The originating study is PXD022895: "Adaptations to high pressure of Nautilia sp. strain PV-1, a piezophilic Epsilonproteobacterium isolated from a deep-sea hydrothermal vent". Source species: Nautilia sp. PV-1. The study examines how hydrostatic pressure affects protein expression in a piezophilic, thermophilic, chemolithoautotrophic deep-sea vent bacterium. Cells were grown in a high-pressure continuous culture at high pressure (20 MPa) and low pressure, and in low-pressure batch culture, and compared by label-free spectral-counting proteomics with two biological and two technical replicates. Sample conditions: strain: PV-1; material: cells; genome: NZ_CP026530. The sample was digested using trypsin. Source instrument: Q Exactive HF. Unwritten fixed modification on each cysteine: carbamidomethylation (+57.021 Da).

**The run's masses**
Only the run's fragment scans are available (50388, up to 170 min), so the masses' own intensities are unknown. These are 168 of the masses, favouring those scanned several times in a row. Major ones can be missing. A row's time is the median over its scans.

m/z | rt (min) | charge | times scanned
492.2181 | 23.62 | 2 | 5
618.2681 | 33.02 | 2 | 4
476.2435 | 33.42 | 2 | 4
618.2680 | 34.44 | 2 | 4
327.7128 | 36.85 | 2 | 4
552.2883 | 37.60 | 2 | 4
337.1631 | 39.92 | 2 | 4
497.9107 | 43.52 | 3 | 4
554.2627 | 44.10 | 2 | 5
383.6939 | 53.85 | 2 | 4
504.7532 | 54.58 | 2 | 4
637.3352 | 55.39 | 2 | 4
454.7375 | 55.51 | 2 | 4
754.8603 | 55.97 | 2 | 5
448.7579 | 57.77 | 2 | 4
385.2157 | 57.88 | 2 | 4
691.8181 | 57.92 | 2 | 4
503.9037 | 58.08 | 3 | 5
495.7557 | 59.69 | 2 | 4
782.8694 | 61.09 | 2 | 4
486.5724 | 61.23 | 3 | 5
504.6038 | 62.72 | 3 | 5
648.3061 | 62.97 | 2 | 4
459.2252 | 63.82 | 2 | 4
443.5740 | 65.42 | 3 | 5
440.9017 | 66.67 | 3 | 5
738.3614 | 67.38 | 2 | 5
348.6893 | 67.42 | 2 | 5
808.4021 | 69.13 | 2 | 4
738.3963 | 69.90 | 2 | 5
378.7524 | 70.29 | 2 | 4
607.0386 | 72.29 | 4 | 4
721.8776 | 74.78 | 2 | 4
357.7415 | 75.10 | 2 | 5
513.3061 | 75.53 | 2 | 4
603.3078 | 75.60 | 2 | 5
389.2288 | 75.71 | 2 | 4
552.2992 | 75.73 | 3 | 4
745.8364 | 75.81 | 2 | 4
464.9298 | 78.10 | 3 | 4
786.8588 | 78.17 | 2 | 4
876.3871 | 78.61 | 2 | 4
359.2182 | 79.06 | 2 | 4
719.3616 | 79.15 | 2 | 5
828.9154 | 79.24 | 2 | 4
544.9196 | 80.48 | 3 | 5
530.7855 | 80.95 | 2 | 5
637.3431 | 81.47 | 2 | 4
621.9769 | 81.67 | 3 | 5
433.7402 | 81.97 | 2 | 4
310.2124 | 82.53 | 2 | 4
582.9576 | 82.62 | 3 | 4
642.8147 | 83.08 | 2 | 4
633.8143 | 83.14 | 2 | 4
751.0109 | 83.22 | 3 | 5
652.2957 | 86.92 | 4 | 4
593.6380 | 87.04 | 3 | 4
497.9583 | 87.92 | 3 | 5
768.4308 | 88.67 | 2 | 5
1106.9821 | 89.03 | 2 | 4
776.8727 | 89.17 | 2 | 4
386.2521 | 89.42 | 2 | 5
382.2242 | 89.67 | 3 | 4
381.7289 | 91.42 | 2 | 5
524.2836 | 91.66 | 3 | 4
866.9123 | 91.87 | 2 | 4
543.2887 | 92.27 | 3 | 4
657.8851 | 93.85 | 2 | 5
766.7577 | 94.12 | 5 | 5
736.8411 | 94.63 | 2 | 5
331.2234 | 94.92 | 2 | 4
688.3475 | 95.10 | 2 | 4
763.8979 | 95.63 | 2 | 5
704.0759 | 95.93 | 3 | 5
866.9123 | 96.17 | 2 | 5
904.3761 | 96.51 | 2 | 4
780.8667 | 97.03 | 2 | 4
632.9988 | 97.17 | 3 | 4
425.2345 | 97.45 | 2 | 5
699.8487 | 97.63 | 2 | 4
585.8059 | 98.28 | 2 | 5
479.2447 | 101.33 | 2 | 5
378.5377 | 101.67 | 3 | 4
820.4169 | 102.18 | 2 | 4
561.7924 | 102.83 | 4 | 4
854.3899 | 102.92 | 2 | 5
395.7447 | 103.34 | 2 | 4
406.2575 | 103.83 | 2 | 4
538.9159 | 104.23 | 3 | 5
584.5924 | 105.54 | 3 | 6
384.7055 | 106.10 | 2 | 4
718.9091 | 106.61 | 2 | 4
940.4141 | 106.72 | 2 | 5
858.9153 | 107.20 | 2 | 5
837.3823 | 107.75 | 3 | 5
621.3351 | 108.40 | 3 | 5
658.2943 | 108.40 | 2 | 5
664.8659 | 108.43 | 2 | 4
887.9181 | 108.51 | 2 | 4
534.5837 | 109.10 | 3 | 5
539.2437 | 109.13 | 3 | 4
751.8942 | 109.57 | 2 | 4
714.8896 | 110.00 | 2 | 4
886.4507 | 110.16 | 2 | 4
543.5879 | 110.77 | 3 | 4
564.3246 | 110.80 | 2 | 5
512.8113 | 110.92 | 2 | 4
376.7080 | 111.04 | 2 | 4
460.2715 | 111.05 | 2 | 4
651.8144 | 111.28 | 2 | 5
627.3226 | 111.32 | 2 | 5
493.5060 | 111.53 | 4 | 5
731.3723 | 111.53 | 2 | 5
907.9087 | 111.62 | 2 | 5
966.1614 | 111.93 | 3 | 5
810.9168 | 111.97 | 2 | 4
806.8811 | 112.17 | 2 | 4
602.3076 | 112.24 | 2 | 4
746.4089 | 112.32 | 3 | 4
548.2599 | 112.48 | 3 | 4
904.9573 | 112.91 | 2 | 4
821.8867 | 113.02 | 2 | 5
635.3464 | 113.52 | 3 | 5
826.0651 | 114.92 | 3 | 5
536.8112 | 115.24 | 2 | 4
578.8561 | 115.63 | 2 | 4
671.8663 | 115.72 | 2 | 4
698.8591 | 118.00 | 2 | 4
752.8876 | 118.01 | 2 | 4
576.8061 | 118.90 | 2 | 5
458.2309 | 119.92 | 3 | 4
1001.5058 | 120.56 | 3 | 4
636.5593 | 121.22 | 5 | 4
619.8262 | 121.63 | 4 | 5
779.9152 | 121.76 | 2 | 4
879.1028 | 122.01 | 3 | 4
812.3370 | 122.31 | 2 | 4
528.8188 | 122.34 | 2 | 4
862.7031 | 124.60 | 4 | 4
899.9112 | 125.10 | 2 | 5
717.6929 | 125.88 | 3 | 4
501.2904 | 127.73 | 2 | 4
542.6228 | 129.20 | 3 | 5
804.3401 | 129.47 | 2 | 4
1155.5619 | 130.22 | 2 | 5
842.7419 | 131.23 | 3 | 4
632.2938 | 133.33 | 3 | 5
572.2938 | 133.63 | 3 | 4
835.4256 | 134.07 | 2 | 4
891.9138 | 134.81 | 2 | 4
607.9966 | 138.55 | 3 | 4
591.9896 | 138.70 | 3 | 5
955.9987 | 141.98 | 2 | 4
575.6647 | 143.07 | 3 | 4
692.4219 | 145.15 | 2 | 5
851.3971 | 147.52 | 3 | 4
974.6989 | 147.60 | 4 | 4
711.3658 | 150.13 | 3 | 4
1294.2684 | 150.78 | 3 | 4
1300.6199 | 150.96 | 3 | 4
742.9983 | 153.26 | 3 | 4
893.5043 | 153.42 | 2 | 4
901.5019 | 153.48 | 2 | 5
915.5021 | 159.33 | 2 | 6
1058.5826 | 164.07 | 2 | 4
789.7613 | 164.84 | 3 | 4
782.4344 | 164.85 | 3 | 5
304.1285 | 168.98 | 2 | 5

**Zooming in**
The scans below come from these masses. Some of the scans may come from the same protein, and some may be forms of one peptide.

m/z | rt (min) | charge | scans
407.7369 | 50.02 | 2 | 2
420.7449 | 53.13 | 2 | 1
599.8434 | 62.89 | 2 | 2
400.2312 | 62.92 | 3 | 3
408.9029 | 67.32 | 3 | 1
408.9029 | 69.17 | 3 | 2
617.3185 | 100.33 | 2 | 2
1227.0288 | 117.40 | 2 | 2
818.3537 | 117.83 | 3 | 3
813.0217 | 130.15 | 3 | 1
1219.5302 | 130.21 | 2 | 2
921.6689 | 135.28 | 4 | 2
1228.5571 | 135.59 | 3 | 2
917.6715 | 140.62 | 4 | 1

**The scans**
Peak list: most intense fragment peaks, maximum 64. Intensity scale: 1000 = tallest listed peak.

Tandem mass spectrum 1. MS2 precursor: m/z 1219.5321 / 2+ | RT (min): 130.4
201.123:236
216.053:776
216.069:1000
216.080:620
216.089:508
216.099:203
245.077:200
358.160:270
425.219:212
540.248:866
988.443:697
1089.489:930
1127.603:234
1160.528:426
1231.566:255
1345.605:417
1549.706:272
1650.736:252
Shortlist:
1. VEEADENTGFNAATGEYVDMFK selected as M+1 [90%]
From: Chaperonin GroEL (groEL, B9L698, Nautilia profundicola)
What each peak is:
y3: 425.219
y4: 540.248
y8: 988.443
y9: 1089.489
y10: 1160.528
y11: 1231.566
y12: 1345.605
y14: 1549.706
y15: 1650.736
b3: 358.160
a2: 201.123
internal NT: 216.099
internal DE: 245.077

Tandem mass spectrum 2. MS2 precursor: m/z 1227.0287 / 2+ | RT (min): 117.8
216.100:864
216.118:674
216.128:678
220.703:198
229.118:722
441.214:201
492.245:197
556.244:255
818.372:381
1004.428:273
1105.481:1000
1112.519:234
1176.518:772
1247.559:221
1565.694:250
Shortlist:
1. VEEADENTGFNAATGEYVDM(ox)FK [90%]
From: Chaperonin GroEL (groEL, B9L698, Nautilia profundicola)
What each peak is:
y3: 441.214
y4: 556.244
y6: 818.372
y8: 1004.428
y9: 1105.481
y10: 1176.518
y11: 1247.559
y14: 1565.694
b2: 229.118
y4-CH4SO: 492.245
y10-CH4SO: 1112.519

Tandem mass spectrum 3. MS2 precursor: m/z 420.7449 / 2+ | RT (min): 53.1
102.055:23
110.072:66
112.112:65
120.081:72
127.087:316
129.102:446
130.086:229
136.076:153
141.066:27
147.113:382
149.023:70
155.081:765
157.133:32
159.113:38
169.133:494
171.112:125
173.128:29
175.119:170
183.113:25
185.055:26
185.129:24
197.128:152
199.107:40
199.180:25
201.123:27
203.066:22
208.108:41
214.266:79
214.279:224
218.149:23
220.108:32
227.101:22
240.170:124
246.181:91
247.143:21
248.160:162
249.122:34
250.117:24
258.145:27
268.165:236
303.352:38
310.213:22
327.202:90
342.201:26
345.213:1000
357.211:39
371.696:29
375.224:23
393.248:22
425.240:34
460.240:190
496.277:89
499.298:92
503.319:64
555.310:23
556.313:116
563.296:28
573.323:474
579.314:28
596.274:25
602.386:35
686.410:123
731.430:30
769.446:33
Shortlist:
1. (+26)-AGIIDPTK [75%]
From: Chaperonin GroEL (groEL, B9L698, Nautilia profundicola), if the peptide is right
What each peak is:
y1: 147.113
y2: 248.160
y3: 345.213
y4: 460.240
y5: 573.323
y6: 686.410
b2: 155.081
b3: 268.165
b5: 496.277
y1-H2O: 129.102
y1-NH3: 130.086
y3-H2O: 327.202
y5-H2O: 555.310
a2: 127.087
a3: 240.170
internal GI: 171.112
internal PT: 199.107
internal IID: 342.201

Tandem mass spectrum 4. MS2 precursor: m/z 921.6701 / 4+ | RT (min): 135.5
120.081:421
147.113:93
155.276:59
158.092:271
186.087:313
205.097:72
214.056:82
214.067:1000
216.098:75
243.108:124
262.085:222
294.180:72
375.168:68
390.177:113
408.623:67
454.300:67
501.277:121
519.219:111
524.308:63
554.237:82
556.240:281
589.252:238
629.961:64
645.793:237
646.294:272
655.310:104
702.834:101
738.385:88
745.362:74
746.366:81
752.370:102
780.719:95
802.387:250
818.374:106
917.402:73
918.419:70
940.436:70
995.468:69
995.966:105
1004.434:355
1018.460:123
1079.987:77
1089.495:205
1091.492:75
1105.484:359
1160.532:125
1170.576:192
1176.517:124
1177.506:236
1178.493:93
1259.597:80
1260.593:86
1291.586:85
Relative to scan 2, this peptide measures about 1230.61 Da heavier. The peaks in common include scan 2's y4, y6, y8, y9 and y10.
Shortlist:
1. NAGFEPGIVAM(ox)KVEEADENTGFNAATGEYVDM(ox)FK [90%]
From: Chaperonin GroEL (groEL, B9L698, Nautilia profundicola)
What each peak is:
y1: 147.113
y2: 294.180
y4: 556.240
y5: 655.310
y6: 818.374
y8: 1004.434
y9: 1105.484
y10: 1176.517
b2: 186.087
b3: 243.108
b4: 390.177
b5: 519.219
y8-CH4SO: 940.436
b21-NH3 2+: 1079.987
a2: 158.092
precursor-NH3 4+: 917.402
Imm-F: 120.081

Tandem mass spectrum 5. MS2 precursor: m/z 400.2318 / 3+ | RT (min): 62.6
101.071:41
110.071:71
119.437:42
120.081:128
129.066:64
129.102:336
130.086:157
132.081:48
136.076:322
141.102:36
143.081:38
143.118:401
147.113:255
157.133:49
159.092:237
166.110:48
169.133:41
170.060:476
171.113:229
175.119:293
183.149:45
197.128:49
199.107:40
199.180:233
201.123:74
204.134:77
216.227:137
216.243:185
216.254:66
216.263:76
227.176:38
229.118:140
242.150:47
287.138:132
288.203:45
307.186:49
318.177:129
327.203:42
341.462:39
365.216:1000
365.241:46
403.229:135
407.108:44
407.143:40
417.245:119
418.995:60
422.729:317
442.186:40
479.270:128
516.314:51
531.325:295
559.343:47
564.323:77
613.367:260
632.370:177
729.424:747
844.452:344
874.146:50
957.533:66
Shortlist:
1. AGIIDPTKVER [99%]
From: Chaperonin GroEL (groEL, B9L698, Nautilia profundicola)
What each peak is:
y1: 175.119
y3: 403.229
y4: 531.325
y5: 632.370
y6: 729.424
y6 2+: 365.216
y7: 844.452
y7 2+: 422.729
y8: 957.533
y8 2+: 479.270
y10 2+: 564.323
b2: 129.066
b3: 242.150
y2-NH3: 287.138
a2: 101.071
internal GI-CO: 143.118
internal GI: 171.113
internal PT: 199.107
internal II-CO: 199.180
internal ID-CO: 201.123
internal II: 227.176
internal ID: 229.118
internal PTK: 327.203

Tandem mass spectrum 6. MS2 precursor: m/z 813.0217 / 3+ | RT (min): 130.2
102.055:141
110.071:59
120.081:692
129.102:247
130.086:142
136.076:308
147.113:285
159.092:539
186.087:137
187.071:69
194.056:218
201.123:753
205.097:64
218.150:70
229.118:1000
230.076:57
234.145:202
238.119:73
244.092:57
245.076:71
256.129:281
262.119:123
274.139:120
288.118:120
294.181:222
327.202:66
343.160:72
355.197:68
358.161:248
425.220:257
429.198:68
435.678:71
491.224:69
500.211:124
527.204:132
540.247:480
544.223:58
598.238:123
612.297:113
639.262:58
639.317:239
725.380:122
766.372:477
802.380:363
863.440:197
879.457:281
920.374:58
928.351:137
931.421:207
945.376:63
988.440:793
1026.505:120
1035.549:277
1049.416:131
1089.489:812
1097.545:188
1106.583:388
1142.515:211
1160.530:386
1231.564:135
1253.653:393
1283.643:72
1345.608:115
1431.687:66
Compared with scan 2, the neutral mass is about 16.00 Da lighter. Shared peaks include that scan's b2. Moved by the same mass: that scan's y3 to 425.220, y4 to 540.247, y6 to 802.380, y8 to 988.440, y9 to 1089.489.
Shortlist:
1. VEEADENTGFNAATGEYVDMFK [99%]
From: Chaperonin GroEL (groEL, B9L698, Nautilia profundicola)
What each peak is:
y1: 147.113
y2: 294.181
y3: 425.220
y4: 540.247
y5: 639.317
y6: 802.380
y7: 931.421
y8: 988.440
y9: 1089.489
y10: 1160.530
y11: 1231.564
y12: 1345.608
b2: 229.118
b3: 358.161
b4: 429.198
b5: 544.223
b9: 945.376
y1-H2O: 129.102
y1-NH3: 130.086
y10-H2O: 1142.515
b9-NH3: 928.351
a2: 201.123
internal NA: 186.087
internal AD: 187.071
internal GF: 205.097
internal EN: 244.092
internal DE: 245.076
internal FN: 262.119
internal TGE: 288.118
Imm-E: 102.055
Imm-F: 120.081
Imm-Y: 136.076

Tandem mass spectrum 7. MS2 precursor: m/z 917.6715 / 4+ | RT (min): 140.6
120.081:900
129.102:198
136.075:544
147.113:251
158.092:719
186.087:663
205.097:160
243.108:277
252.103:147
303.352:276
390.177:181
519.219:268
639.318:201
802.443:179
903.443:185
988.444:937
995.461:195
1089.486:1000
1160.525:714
Against scan 4, this peptide measures about 15.99 Da lighter. Recurring here: that scan's b2, b3, b4, b5 and y1. Moved by the same mass: scan 4's y5 to 639.318, y8 to 988.444, y9 to 1089.486, y10 to 1160.525.
Shortlist:
1. NAGFEPGIVAM(ox)KVEEADENTGFNAATGEYVDMFK [90%]
From: Chaperonin GroEL (groEL, B9L698, Nautilia profundicola)
What each peak is:
y1: 147.113
y5: 639.318
y8: 988.444
y9: 1089.486
y10: 1160.525
b2: 186.087
b3: 243.108
b4: 390.177
b5: 519.219
y1-H2O: 129.102
a2: 158.092
internal GF: 205.097
Imm-F: 120.081
Imm-Y: 136.075

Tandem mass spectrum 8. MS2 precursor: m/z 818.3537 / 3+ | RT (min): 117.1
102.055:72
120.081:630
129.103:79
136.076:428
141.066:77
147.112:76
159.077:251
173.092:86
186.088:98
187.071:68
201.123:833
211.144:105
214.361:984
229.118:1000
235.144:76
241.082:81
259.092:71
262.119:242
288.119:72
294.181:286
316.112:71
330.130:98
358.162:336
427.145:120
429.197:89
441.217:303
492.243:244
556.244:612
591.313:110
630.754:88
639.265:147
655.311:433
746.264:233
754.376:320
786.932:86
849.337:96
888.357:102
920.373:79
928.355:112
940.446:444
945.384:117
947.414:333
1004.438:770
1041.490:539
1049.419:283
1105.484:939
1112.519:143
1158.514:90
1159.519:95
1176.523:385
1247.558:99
The same neutral mass as scan 2, in a different charge state. Shared peaks include scan 2's b2, y3, y4, y8, y9, y10 and y11.
Shortlist:
1. VEEADENTGFNAATGEYVDM(ox)FK [99%]
From: Chaperonin GroEL (groEL, B9L698, Nautilia profundicola)
What each peak is:
y1: 147.112
y2: 294.181
y3: 441.217
y4: 556.244
y5: 655.311
y7: 947.414
y8: 1004.438
y9: 1105.484
y10: 1176.523
y11: 1247.558
b2: 229.118
b3: 358.162
b4: 429.197
b8: 888.357
b9: 945.384
y1-H2O: 129.103
y4-CH4SO: 492.243
y5-CH4SO: 591.313
y6-CH4SO: 754.376
y8-CH4SO: 940.446
y9-CH4SO: 1041.490
y10-CH4SO: 1112.519
y10-H2O: 1158.514
b9-NH3: 928.355
a2: 201.123
internal TG-H2O: 141.066
internal TG: 159.077
internal AT: 173.092
internal NA: 186.088
internal AD: 187.071
internal EE-H2O: 241.082
internal EE: 259.092
internal FN: 262.119
internal TGE: 288.119
internal EAD: 316.112
internal EEA: 330.130
Imm-E: 102.055
Imm-F: 120.081
Imm-Y: 136.076
y10-H2O isotope: 1159.519

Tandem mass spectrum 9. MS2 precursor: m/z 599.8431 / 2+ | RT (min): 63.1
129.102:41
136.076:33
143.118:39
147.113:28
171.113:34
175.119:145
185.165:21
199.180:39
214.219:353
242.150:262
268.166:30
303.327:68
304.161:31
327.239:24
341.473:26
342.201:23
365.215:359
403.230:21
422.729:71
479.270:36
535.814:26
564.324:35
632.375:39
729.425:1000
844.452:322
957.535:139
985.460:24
Same neutral mass as scan 5, at another charge and at about the same time. Shared peaks include scan 5's y5, y6, y6 2+, y7, y7 2+, y8, y8 2+ and y10 2+.
Shortlist:
1. AGIIDPTKVER [99%]
From: Chaperonin GroEL (groEL, B9L698, Nautilia profundicola)
What each peak is:
y1: 175.119
y2: 304.161
y3: 403.230
y5: 632.375
y6: 729.425
y6 2+: 365.215
y7: 844.452
y7 2+: 422.729
y8: 957.535
y8 2+: 479.270
y9 2+: 535.814
y10 2+: 564.324
b3: 242.150
internal GI-CO: 143.118
internal GI: 171.113
internal IID: 342.201

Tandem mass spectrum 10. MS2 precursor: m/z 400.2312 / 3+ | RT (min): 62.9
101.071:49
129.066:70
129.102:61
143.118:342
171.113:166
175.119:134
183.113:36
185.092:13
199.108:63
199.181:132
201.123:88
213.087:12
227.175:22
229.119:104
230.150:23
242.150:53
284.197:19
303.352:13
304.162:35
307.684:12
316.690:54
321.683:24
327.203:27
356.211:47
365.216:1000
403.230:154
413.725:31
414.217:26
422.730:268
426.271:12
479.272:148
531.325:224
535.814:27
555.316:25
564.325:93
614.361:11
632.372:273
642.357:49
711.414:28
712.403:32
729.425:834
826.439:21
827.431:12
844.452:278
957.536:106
The same neutral mass as scan 9, in a different charge state and at about the same time. The peaks in common include that scan's y6, y6 2+, y7, y7 2+, y8, y8 2+, y9 2+ and y10 2+.
Shortlist:
1. AGIIDPTKVER [99%]
From: Chaperonin GroEL (groEL, B9L698, Nautilia profundicola)
What each peak is:
y1: 175.119
y2: 304.162
y3: 403.230
y4: 531.325
y5: 632.372
y5 2+: 316.690
y6: 729.425
y6 2+: 365.216
y7: 844.452
y7 2+: 422.730
y8: 957.536
y8 2+: 479.272
y9 2+: 535.814
y10 2+: 564.325
b2: 129.066
b3: 242.150
y5-H2O: 614.361
y5-H2O 2+: 307.684
y6-H2O: 711.414
y6-NH3: 712.403
y6-H2O 2+: 356.211
y7-H2O: 826.439
y7-NH3: 827.431
y7-H2O 2+: 413.725
y7-NH3 2+: 414.217
y10-H2O 2+: 555.316
a2: 101.071
internal GI-CO: 143.118
internal GI: 171.113
internal DP-CO: 185.092
internal PT: 199.108
internal II-CO: 199.181
internal ID-CO: 201.123
internal DP: 213.087
internal II: 227.175
internal ID: 229.119
internal TK: 230.150
internal GII: 284.197
internal PTK: 327.203
internal PTKV: 426.271

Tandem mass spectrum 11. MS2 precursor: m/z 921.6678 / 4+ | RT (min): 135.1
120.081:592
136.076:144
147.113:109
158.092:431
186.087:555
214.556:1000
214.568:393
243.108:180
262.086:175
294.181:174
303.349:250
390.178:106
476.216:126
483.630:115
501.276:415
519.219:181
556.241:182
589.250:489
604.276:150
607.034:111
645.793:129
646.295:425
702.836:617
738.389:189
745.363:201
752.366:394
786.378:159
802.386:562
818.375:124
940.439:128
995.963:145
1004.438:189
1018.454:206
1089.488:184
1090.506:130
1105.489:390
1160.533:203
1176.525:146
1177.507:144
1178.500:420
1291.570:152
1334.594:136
Same precursor as scan 4 and at about the same time. Recurring here: that scan's b5, y1, y2, y4, y6, y8, y9 and y10.
Shortlist:
1. NAGFEPGIVAM(ox)KVEEADENTGFNAATGEYVDM(ox)FK [90%]
From: Chaperonin GroEL (groEL, B9L698, Nautilia profundicola)
What each peak is:
y1: 147.113
y2: 294.181
y4: 556.241
y6: 818.375
y8: 1004.438
y9: 1105.489
y10: 1176.525
b2: 186.087
b3: 243.108
b4: 390.178
b5: 519.219
b8: 786.378
y8-CH4SO: 940.439
a2: 158.092
Imm-F: 120.081
Imm-Y: 136.076

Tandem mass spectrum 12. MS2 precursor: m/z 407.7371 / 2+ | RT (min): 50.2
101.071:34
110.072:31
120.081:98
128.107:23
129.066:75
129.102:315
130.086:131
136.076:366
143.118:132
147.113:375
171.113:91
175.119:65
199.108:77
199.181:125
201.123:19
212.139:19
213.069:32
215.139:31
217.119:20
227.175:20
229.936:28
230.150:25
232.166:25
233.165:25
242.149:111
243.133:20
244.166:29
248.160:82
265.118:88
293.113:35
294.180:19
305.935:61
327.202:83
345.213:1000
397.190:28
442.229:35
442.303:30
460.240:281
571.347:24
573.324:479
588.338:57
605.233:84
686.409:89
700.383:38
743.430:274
Against scan 9, this peptide measures about 384.21 Da lighter. The peaks in common include that scan's b3. Moved by the same mass: that scan's y5 to 248.160 (y2 here), y6 to 345.213 (y3 here), y7 to 460.240 (y4 here), y8 to 573.324 (y5 here).
Shortlist:
1. AGIIDPTK [99%]
From: Chaperonin GroEL (groEL, B9L698, Nautilia profundicola)
What each peak is:
y1: 147.113
y2: 248.160
y3: 345.213
y4: 460.240
y5: 573.324
y6: 686.409
y7: 743.430
b2: 129.066
b3: 242.149
y1-H2O: 129.102
y1-NH3: 130.086
y2-H2O: 230.150
y3-H2O: 327.202
y4-H2O: 442.229
a2: 101.071
internal GI-CO: 143.118
internal GI: 171.113
internal PT: 199.108
internal II-CO: 199.181
internal II: 227.175

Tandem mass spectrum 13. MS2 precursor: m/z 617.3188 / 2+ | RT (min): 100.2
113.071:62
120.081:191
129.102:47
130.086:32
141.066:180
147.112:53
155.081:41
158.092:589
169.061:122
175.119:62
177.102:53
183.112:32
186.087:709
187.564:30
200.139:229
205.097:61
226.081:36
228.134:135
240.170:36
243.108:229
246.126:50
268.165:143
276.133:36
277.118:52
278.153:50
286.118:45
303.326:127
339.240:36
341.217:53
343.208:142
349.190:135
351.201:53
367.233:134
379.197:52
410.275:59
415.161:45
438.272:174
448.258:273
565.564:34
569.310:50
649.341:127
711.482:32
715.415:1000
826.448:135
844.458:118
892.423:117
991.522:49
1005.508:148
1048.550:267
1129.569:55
Relative to scan 7, the neutral mass is about 2434.03 Da lighter. The peaks in common include scan 7's b2, b3 and y1.
Shortlist:
1. NAGFEPGIVAMK [99%]
From: Chaperonin GroEL (groEL, B9L698, Nautilia profundicola)
What each peak is:
y1: 147.112
y2: 278.153
y3: 349.190
y4: 448.258
y7: 715.415
y8: 844.458
y9: 991.522
y10: 1048.550
b2: 186.087
b3: 243.108
y1-H2O: 129.102
y1-NH3: 130.086
y8-H2O: 826.448
b2-NH3: 169.061
b3-NH3: 226.081
a2: 158.092
internal PG: 155.081
internal GF-CO: 177.102
internal GF: 205.097
internal PGI: 268.165
internal AGF: 276.133
internal FE: 277.118
internal GIVA: 341.217
internal PGIV: 367.233
internal PGIVA: 438.272
internal PGIVAM: 569.310
Imm-F: 120.081

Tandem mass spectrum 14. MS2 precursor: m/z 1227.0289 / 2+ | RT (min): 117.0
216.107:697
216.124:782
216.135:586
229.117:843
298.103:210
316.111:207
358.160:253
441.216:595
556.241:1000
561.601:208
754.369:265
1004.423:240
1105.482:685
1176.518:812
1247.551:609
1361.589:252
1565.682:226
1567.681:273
The same precursor as scan 2. Recurring here: that scan's b2, y3, y4, y8, y9, y10, y11 and y14.
Shortlist:
1. VEEADENTGFNAATGEYVDM(ox)FK [90%]
From: Chaperonin GroEL (groEL, B9L698, Nautilia profundicola)
What each peak is:
y3: 441.216
y4: 556.241
y8: 1004.423
y9: 1105.482
y10: 1176.518
y11: 1247.551
y12: 1361.589
y14: 1565.682
b2: 229.117
b3: 358.160
y6-CH4SO: 754.369
internal EAD-H2O: 298.103
internal EAD: 316.111

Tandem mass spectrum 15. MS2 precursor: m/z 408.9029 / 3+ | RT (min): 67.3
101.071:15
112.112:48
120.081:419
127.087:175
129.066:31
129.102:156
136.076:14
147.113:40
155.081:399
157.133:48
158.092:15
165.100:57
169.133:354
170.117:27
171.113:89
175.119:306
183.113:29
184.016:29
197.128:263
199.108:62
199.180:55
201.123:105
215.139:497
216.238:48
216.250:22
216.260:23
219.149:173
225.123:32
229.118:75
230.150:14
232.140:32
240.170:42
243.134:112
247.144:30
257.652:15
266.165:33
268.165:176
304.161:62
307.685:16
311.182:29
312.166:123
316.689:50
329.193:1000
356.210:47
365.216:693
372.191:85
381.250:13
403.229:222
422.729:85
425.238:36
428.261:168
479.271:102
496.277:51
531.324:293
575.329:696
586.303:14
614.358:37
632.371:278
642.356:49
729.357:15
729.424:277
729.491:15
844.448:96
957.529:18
Compared with scan 5, this peptide measures about 26.01 Da heavier. The peaks in common include scan 5's y4, y5, y6, y6 2+, y7, y7 2+, y8 and y8 2+. Shifted by that mass: scan 5's b2 to 155.081, b3 to 268.165.
Shortlist:
1. (+26)-AGIIDPTKVER [85%]
From: Chaperonin GroEL (groEL, B9L698, Nautilia profundicola)
What each peak is:
y1: 175.119
y2: 304.161
y3: 403.229
y4: 531.324
y4 2+: 266.165
y5: 632.371
y5 2+: 316.689
y6: 729.424
y6 2+: 365.216
y7: 844.448
y7 2+: 422.729
y8: 957.529
y8 2+: 479.271
b2: 155.081
b3: 268.165
b4: 381.250
b5: 496.277
y1-NH3: 158.092
y4-NH3 2+: 257.652
y5-H2O: 614.358
y5-H2O 2+: 307.685
y6-H2O 2+: 356.210
a2: 127.087
a3: 240.170
internal GI: 171.113
internal PT: 199.108
internal ID-CO: 201.123
internal ID: 229.118
internal TK: 230.150

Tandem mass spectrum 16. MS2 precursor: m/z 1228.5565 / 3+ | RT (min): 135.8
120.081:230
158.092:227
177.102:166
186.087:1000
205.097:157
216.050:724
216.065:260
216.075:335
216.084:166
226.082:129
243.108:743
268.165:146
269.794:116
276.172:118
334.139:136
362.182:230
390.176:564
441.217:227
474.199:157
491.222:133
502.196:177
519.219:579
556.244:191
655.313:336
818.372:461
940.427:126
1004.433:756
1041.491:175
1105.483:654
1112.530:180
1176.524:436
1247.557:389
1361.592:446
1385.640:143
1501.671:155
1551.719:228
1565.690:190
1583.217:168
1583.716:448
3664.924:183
Same neutral mass as scan 4, at another charge and at about the same time. Shared peaks include scan 4's b4, b5, y4, y5, y6, y8, y9 and y10.
Shortlist:
1. NAGFEPGIVAM(ox)KVEEADENTGFNAATGEYVDM(ox)FK [90%]
From: Chaperonin GroEL (groEL, B9L698, Nautilia profundicola)
What each peak is:
y3: 441.217
y4: 556.244
y5: 655.313
y6: 818.372
y8: 1004.433
y9: 1105.483
y10: 1176.524
y11: 1247.557
y12: 1361.592
y14: 1565.690
y29 2+: 1583.217
b2: 186.087
b3: 243.108
b4: 390.176
b5: 519.219
y2-H2O: 276.172
y9-CH4SO: 1041.491
y10-CH4SO: 1112.530
b3-NH3: 226.082
b5-NH3: 502.196
a2: 158.092
a4: 362.182
a5: 491.222
internal GF-CO: 177.102
internal GF: 205.097
internal PGI: 268.165
internal GFE: 334.139
Imm-F: 120.081
y29 2+ isotope: 1583.716

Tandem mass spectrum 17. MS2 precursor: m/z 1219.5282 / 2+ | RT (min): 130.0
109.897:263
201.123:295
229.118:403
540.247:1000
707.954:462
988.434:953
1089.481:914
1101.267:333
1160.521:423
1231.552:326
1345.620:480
Shortlist:
1. VEEADENTGFNAATGEYVDMFK selected as M+1 [90%]
From: Chaperonin GroEL (groEL, B9L698, Nautilia profundicola)
What each peak is:
y4: 540.247
y8: 988.434
y9: 1089.481
y10: 1160.521
y11: 1231.552
y12: 1345.620
b2: 229.118
a2: 201.123

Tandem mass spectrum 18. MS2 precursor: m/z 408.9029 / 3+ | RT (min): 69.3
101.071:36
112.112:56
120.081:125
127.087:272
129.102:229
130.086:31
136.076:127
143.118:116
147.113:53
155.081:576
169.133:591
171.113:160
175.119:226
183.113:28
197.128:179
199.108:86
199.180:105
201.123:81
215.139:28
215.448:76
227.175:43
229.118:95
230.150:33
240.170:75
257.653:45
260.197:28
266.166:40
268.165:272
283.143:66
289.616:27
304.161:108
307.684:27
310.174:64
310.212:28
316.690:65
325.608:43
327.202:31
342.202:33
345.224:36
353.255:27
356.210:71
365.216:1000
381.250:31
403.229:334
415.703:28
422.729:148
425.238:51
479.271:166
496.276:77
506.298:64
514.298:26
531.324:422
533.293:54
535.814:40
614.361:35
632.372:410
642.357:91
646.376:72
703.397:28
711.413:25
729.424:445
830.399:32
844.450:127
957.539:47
Same precursor as scan 15, but 2 min later. Recurring here: that scan's y5, y5 2+, y6, y6 2+, y7, y7 2+, y8 and y8 2+.
Shortlist:
1. (+26)-AGIIDPTKVER [90%]
From: Chaperonin GroEL (groEL, B9L698, Nautilia profundicola)
What each peak is:
y1: 175.119
y2: 304.161
y3: 403.229
y4: 531.324
y4 2+: 266.166
y5: 632.372
y5 2+: 316.690
y6: 729.424
y6 2+: 365.216
y7: 844.450
y7 2+: 422.729
y8: 957.539
y8 2+: 479.271
y9 2+: 535.814
b2: 155.081
b3: 268.165
b4: 381.250
b5: 496.276
y4-NH3: 514.298
y4-NH3 2+: 257.653
y5-H2O: 614.361
y5-H2O 2+: 307.684
y6-H2O: 711.413
y6-H2O 2+: 356.210
a2: 127.087
a3: 240.170
a4: 353.255
internal GI-CO: 143.118
internal GI: 171.113
internal PT: 199.108
internal II-CO: 199.180
internal ID-CO: 201.123
internal II: 227.175
internal ID: 229.118
internal TK: 230.150
internal PTK: 327.202
internal IID: 342.202

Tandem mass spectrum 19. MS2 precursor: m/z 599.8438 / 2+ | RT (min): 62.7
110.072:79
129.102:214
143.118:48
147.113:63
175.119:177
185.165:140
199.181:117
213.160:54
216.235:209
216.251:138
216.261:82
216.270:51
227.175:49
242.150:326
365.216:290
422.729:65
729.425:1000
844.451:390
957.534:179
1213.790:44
The same neutral mass as scan 5, at another charge and at about the same time. Recurring here: that scan's b3, y1, y6, y6 2+, y7, y7 2+ and y8.
Shortlist:
1. AGIIDPTKVER [90%]
From: Chaperonin GroEL (groEL, B9L698, Nautilia profundicola)
What each peak is:
y1: 175.119
y6: 729.425
y6 2+: 365.216
y7: 844.451
y7 2+: 422.729
y8: 957.534
b3: 242.150
internal II-CO: 199.181
internal II: 227.175

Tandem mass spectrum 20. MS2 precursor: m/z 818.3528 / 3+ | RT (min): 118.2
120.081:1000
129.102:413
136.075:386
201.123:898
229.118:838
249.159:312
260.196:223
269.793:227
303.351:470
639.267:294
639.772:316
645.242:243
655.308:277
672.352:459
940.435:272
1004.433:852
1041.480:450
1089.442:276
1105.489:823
Same precursor as scan 8. Shared peaks include that scan's b2, y5, y8 and y9.
Shortlist:
1. VEEADENTGFNAATGEYVDM(ox)FK [60%]
From: Chaperonin GroEL (groEL, B9L698, Nautilia profundicola), if the peptide is right
What each peak is:
y5: 655.308
y8: 1004.433
y9: 1105.489
b2: 229.118
y1-H2O: 129.102
y8-CH4SO: 940.435
a2: 201.123
Imm-F: 120.081
Imm-Y: 136.075

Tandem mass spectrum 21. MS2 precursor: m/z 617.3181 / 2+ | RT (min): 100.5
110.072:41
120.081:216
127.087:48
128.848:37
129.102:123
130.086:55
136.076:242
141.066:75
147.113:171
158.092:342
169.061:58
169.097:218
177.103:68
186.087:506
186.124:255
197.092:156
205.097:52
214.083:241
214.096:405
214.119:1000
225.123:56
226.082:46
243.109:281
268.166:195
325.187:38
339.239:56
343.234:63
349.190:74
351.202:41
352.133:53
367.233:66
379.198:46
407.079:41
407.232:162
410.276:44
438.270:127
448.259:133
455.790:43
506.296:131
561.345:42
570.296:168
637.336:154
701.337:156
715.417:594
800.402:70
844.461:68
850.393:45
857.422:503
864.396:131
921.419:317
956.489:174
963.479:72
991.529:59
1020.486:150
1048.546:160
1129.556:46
Same precursor as scan 13 and at about the same time. Recurring here: that scan's b3, y1, y3, y4, y7, y8, y9 and y10.
Shortlist:
1. NAGFEPGIVAMK [99%]
From: Chaperonin GroEL (groEL, B9L698, Nautilia profundicola)
What each peak is:
y1: 147.113
y3: 349.190
y4: 448.259
y5: 561.345
y7: 715.417
y8: 844.461
y9: 991.529
y10: 1048.546
b2: 186.087
b3: 243.109
b10: 956.489
y1-H2O: 129.102
y1-NH3: 130.086
b2-NH3: 169.061
b3-NH3: 226.082
a2: 158.092
internal PGI: 268.166
internal PGIV: 367.233
internal PGIVA: 438.270
Imm-F: 120.081

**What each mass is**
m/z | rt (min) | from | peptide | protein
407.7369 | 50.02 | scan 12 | AGIIDPTK | groEL
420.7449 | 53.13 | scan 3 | (+26)-AGIIDPTK (uncertain) | groEL, if the peptide is right
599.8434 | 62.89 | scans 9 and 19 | AGIIDPTKVER | groEL
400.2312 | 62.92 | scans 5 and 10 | AGIIDPTKVER | groEL
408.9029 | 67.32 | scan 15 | (+26)-AGIIDPTKVER | groEL
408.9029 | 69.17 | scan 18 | (+26)-AGIIDPTKVER | groEL
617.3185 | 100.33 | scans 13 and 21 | NAGFEPGIVAMK | groEL
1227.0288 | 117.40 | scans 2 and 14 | VEEADENTGFNAATGEYVDM(ox)FK | groEL
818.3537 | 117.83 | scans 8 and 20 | VEEADENTGFNAATGEYVDM(ox)FK | groEL
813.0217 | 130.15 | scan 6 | VEEADENTGFNAATGEYVDMFK | groEL
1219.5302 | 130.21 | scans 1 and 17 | VEEADENTGFNAATGEYVDMFK selected as M+1 | groEL
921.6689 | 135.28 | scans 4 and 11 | NAGFEPGIVAM(ox)KVEEADENTGFNAATGEYVDM(ox)FK | groEL
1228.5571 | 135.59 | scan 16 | NAGFEPGIVAM(ox)KVEEADENTGFNAATGEYVDM(ox)FK | groEL
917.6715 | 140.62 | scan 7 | NAGFEPGIVAM(ox)KVEEADENTGFNAATGEYVDMFK | groEL

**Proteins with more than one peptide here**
- Scans 1, 2, 4, 5, 6, 7, 8, 9, 10, 11, 12, 13, 14, 15, 16, 17, 18, 19 and 21: 5 peptides of Chaperonin GroEL (groEL, B9L698, Nautilia profundicola). These scans cover residues 457-501 of its 545 residues. Scans 3 and 20 may belong here too.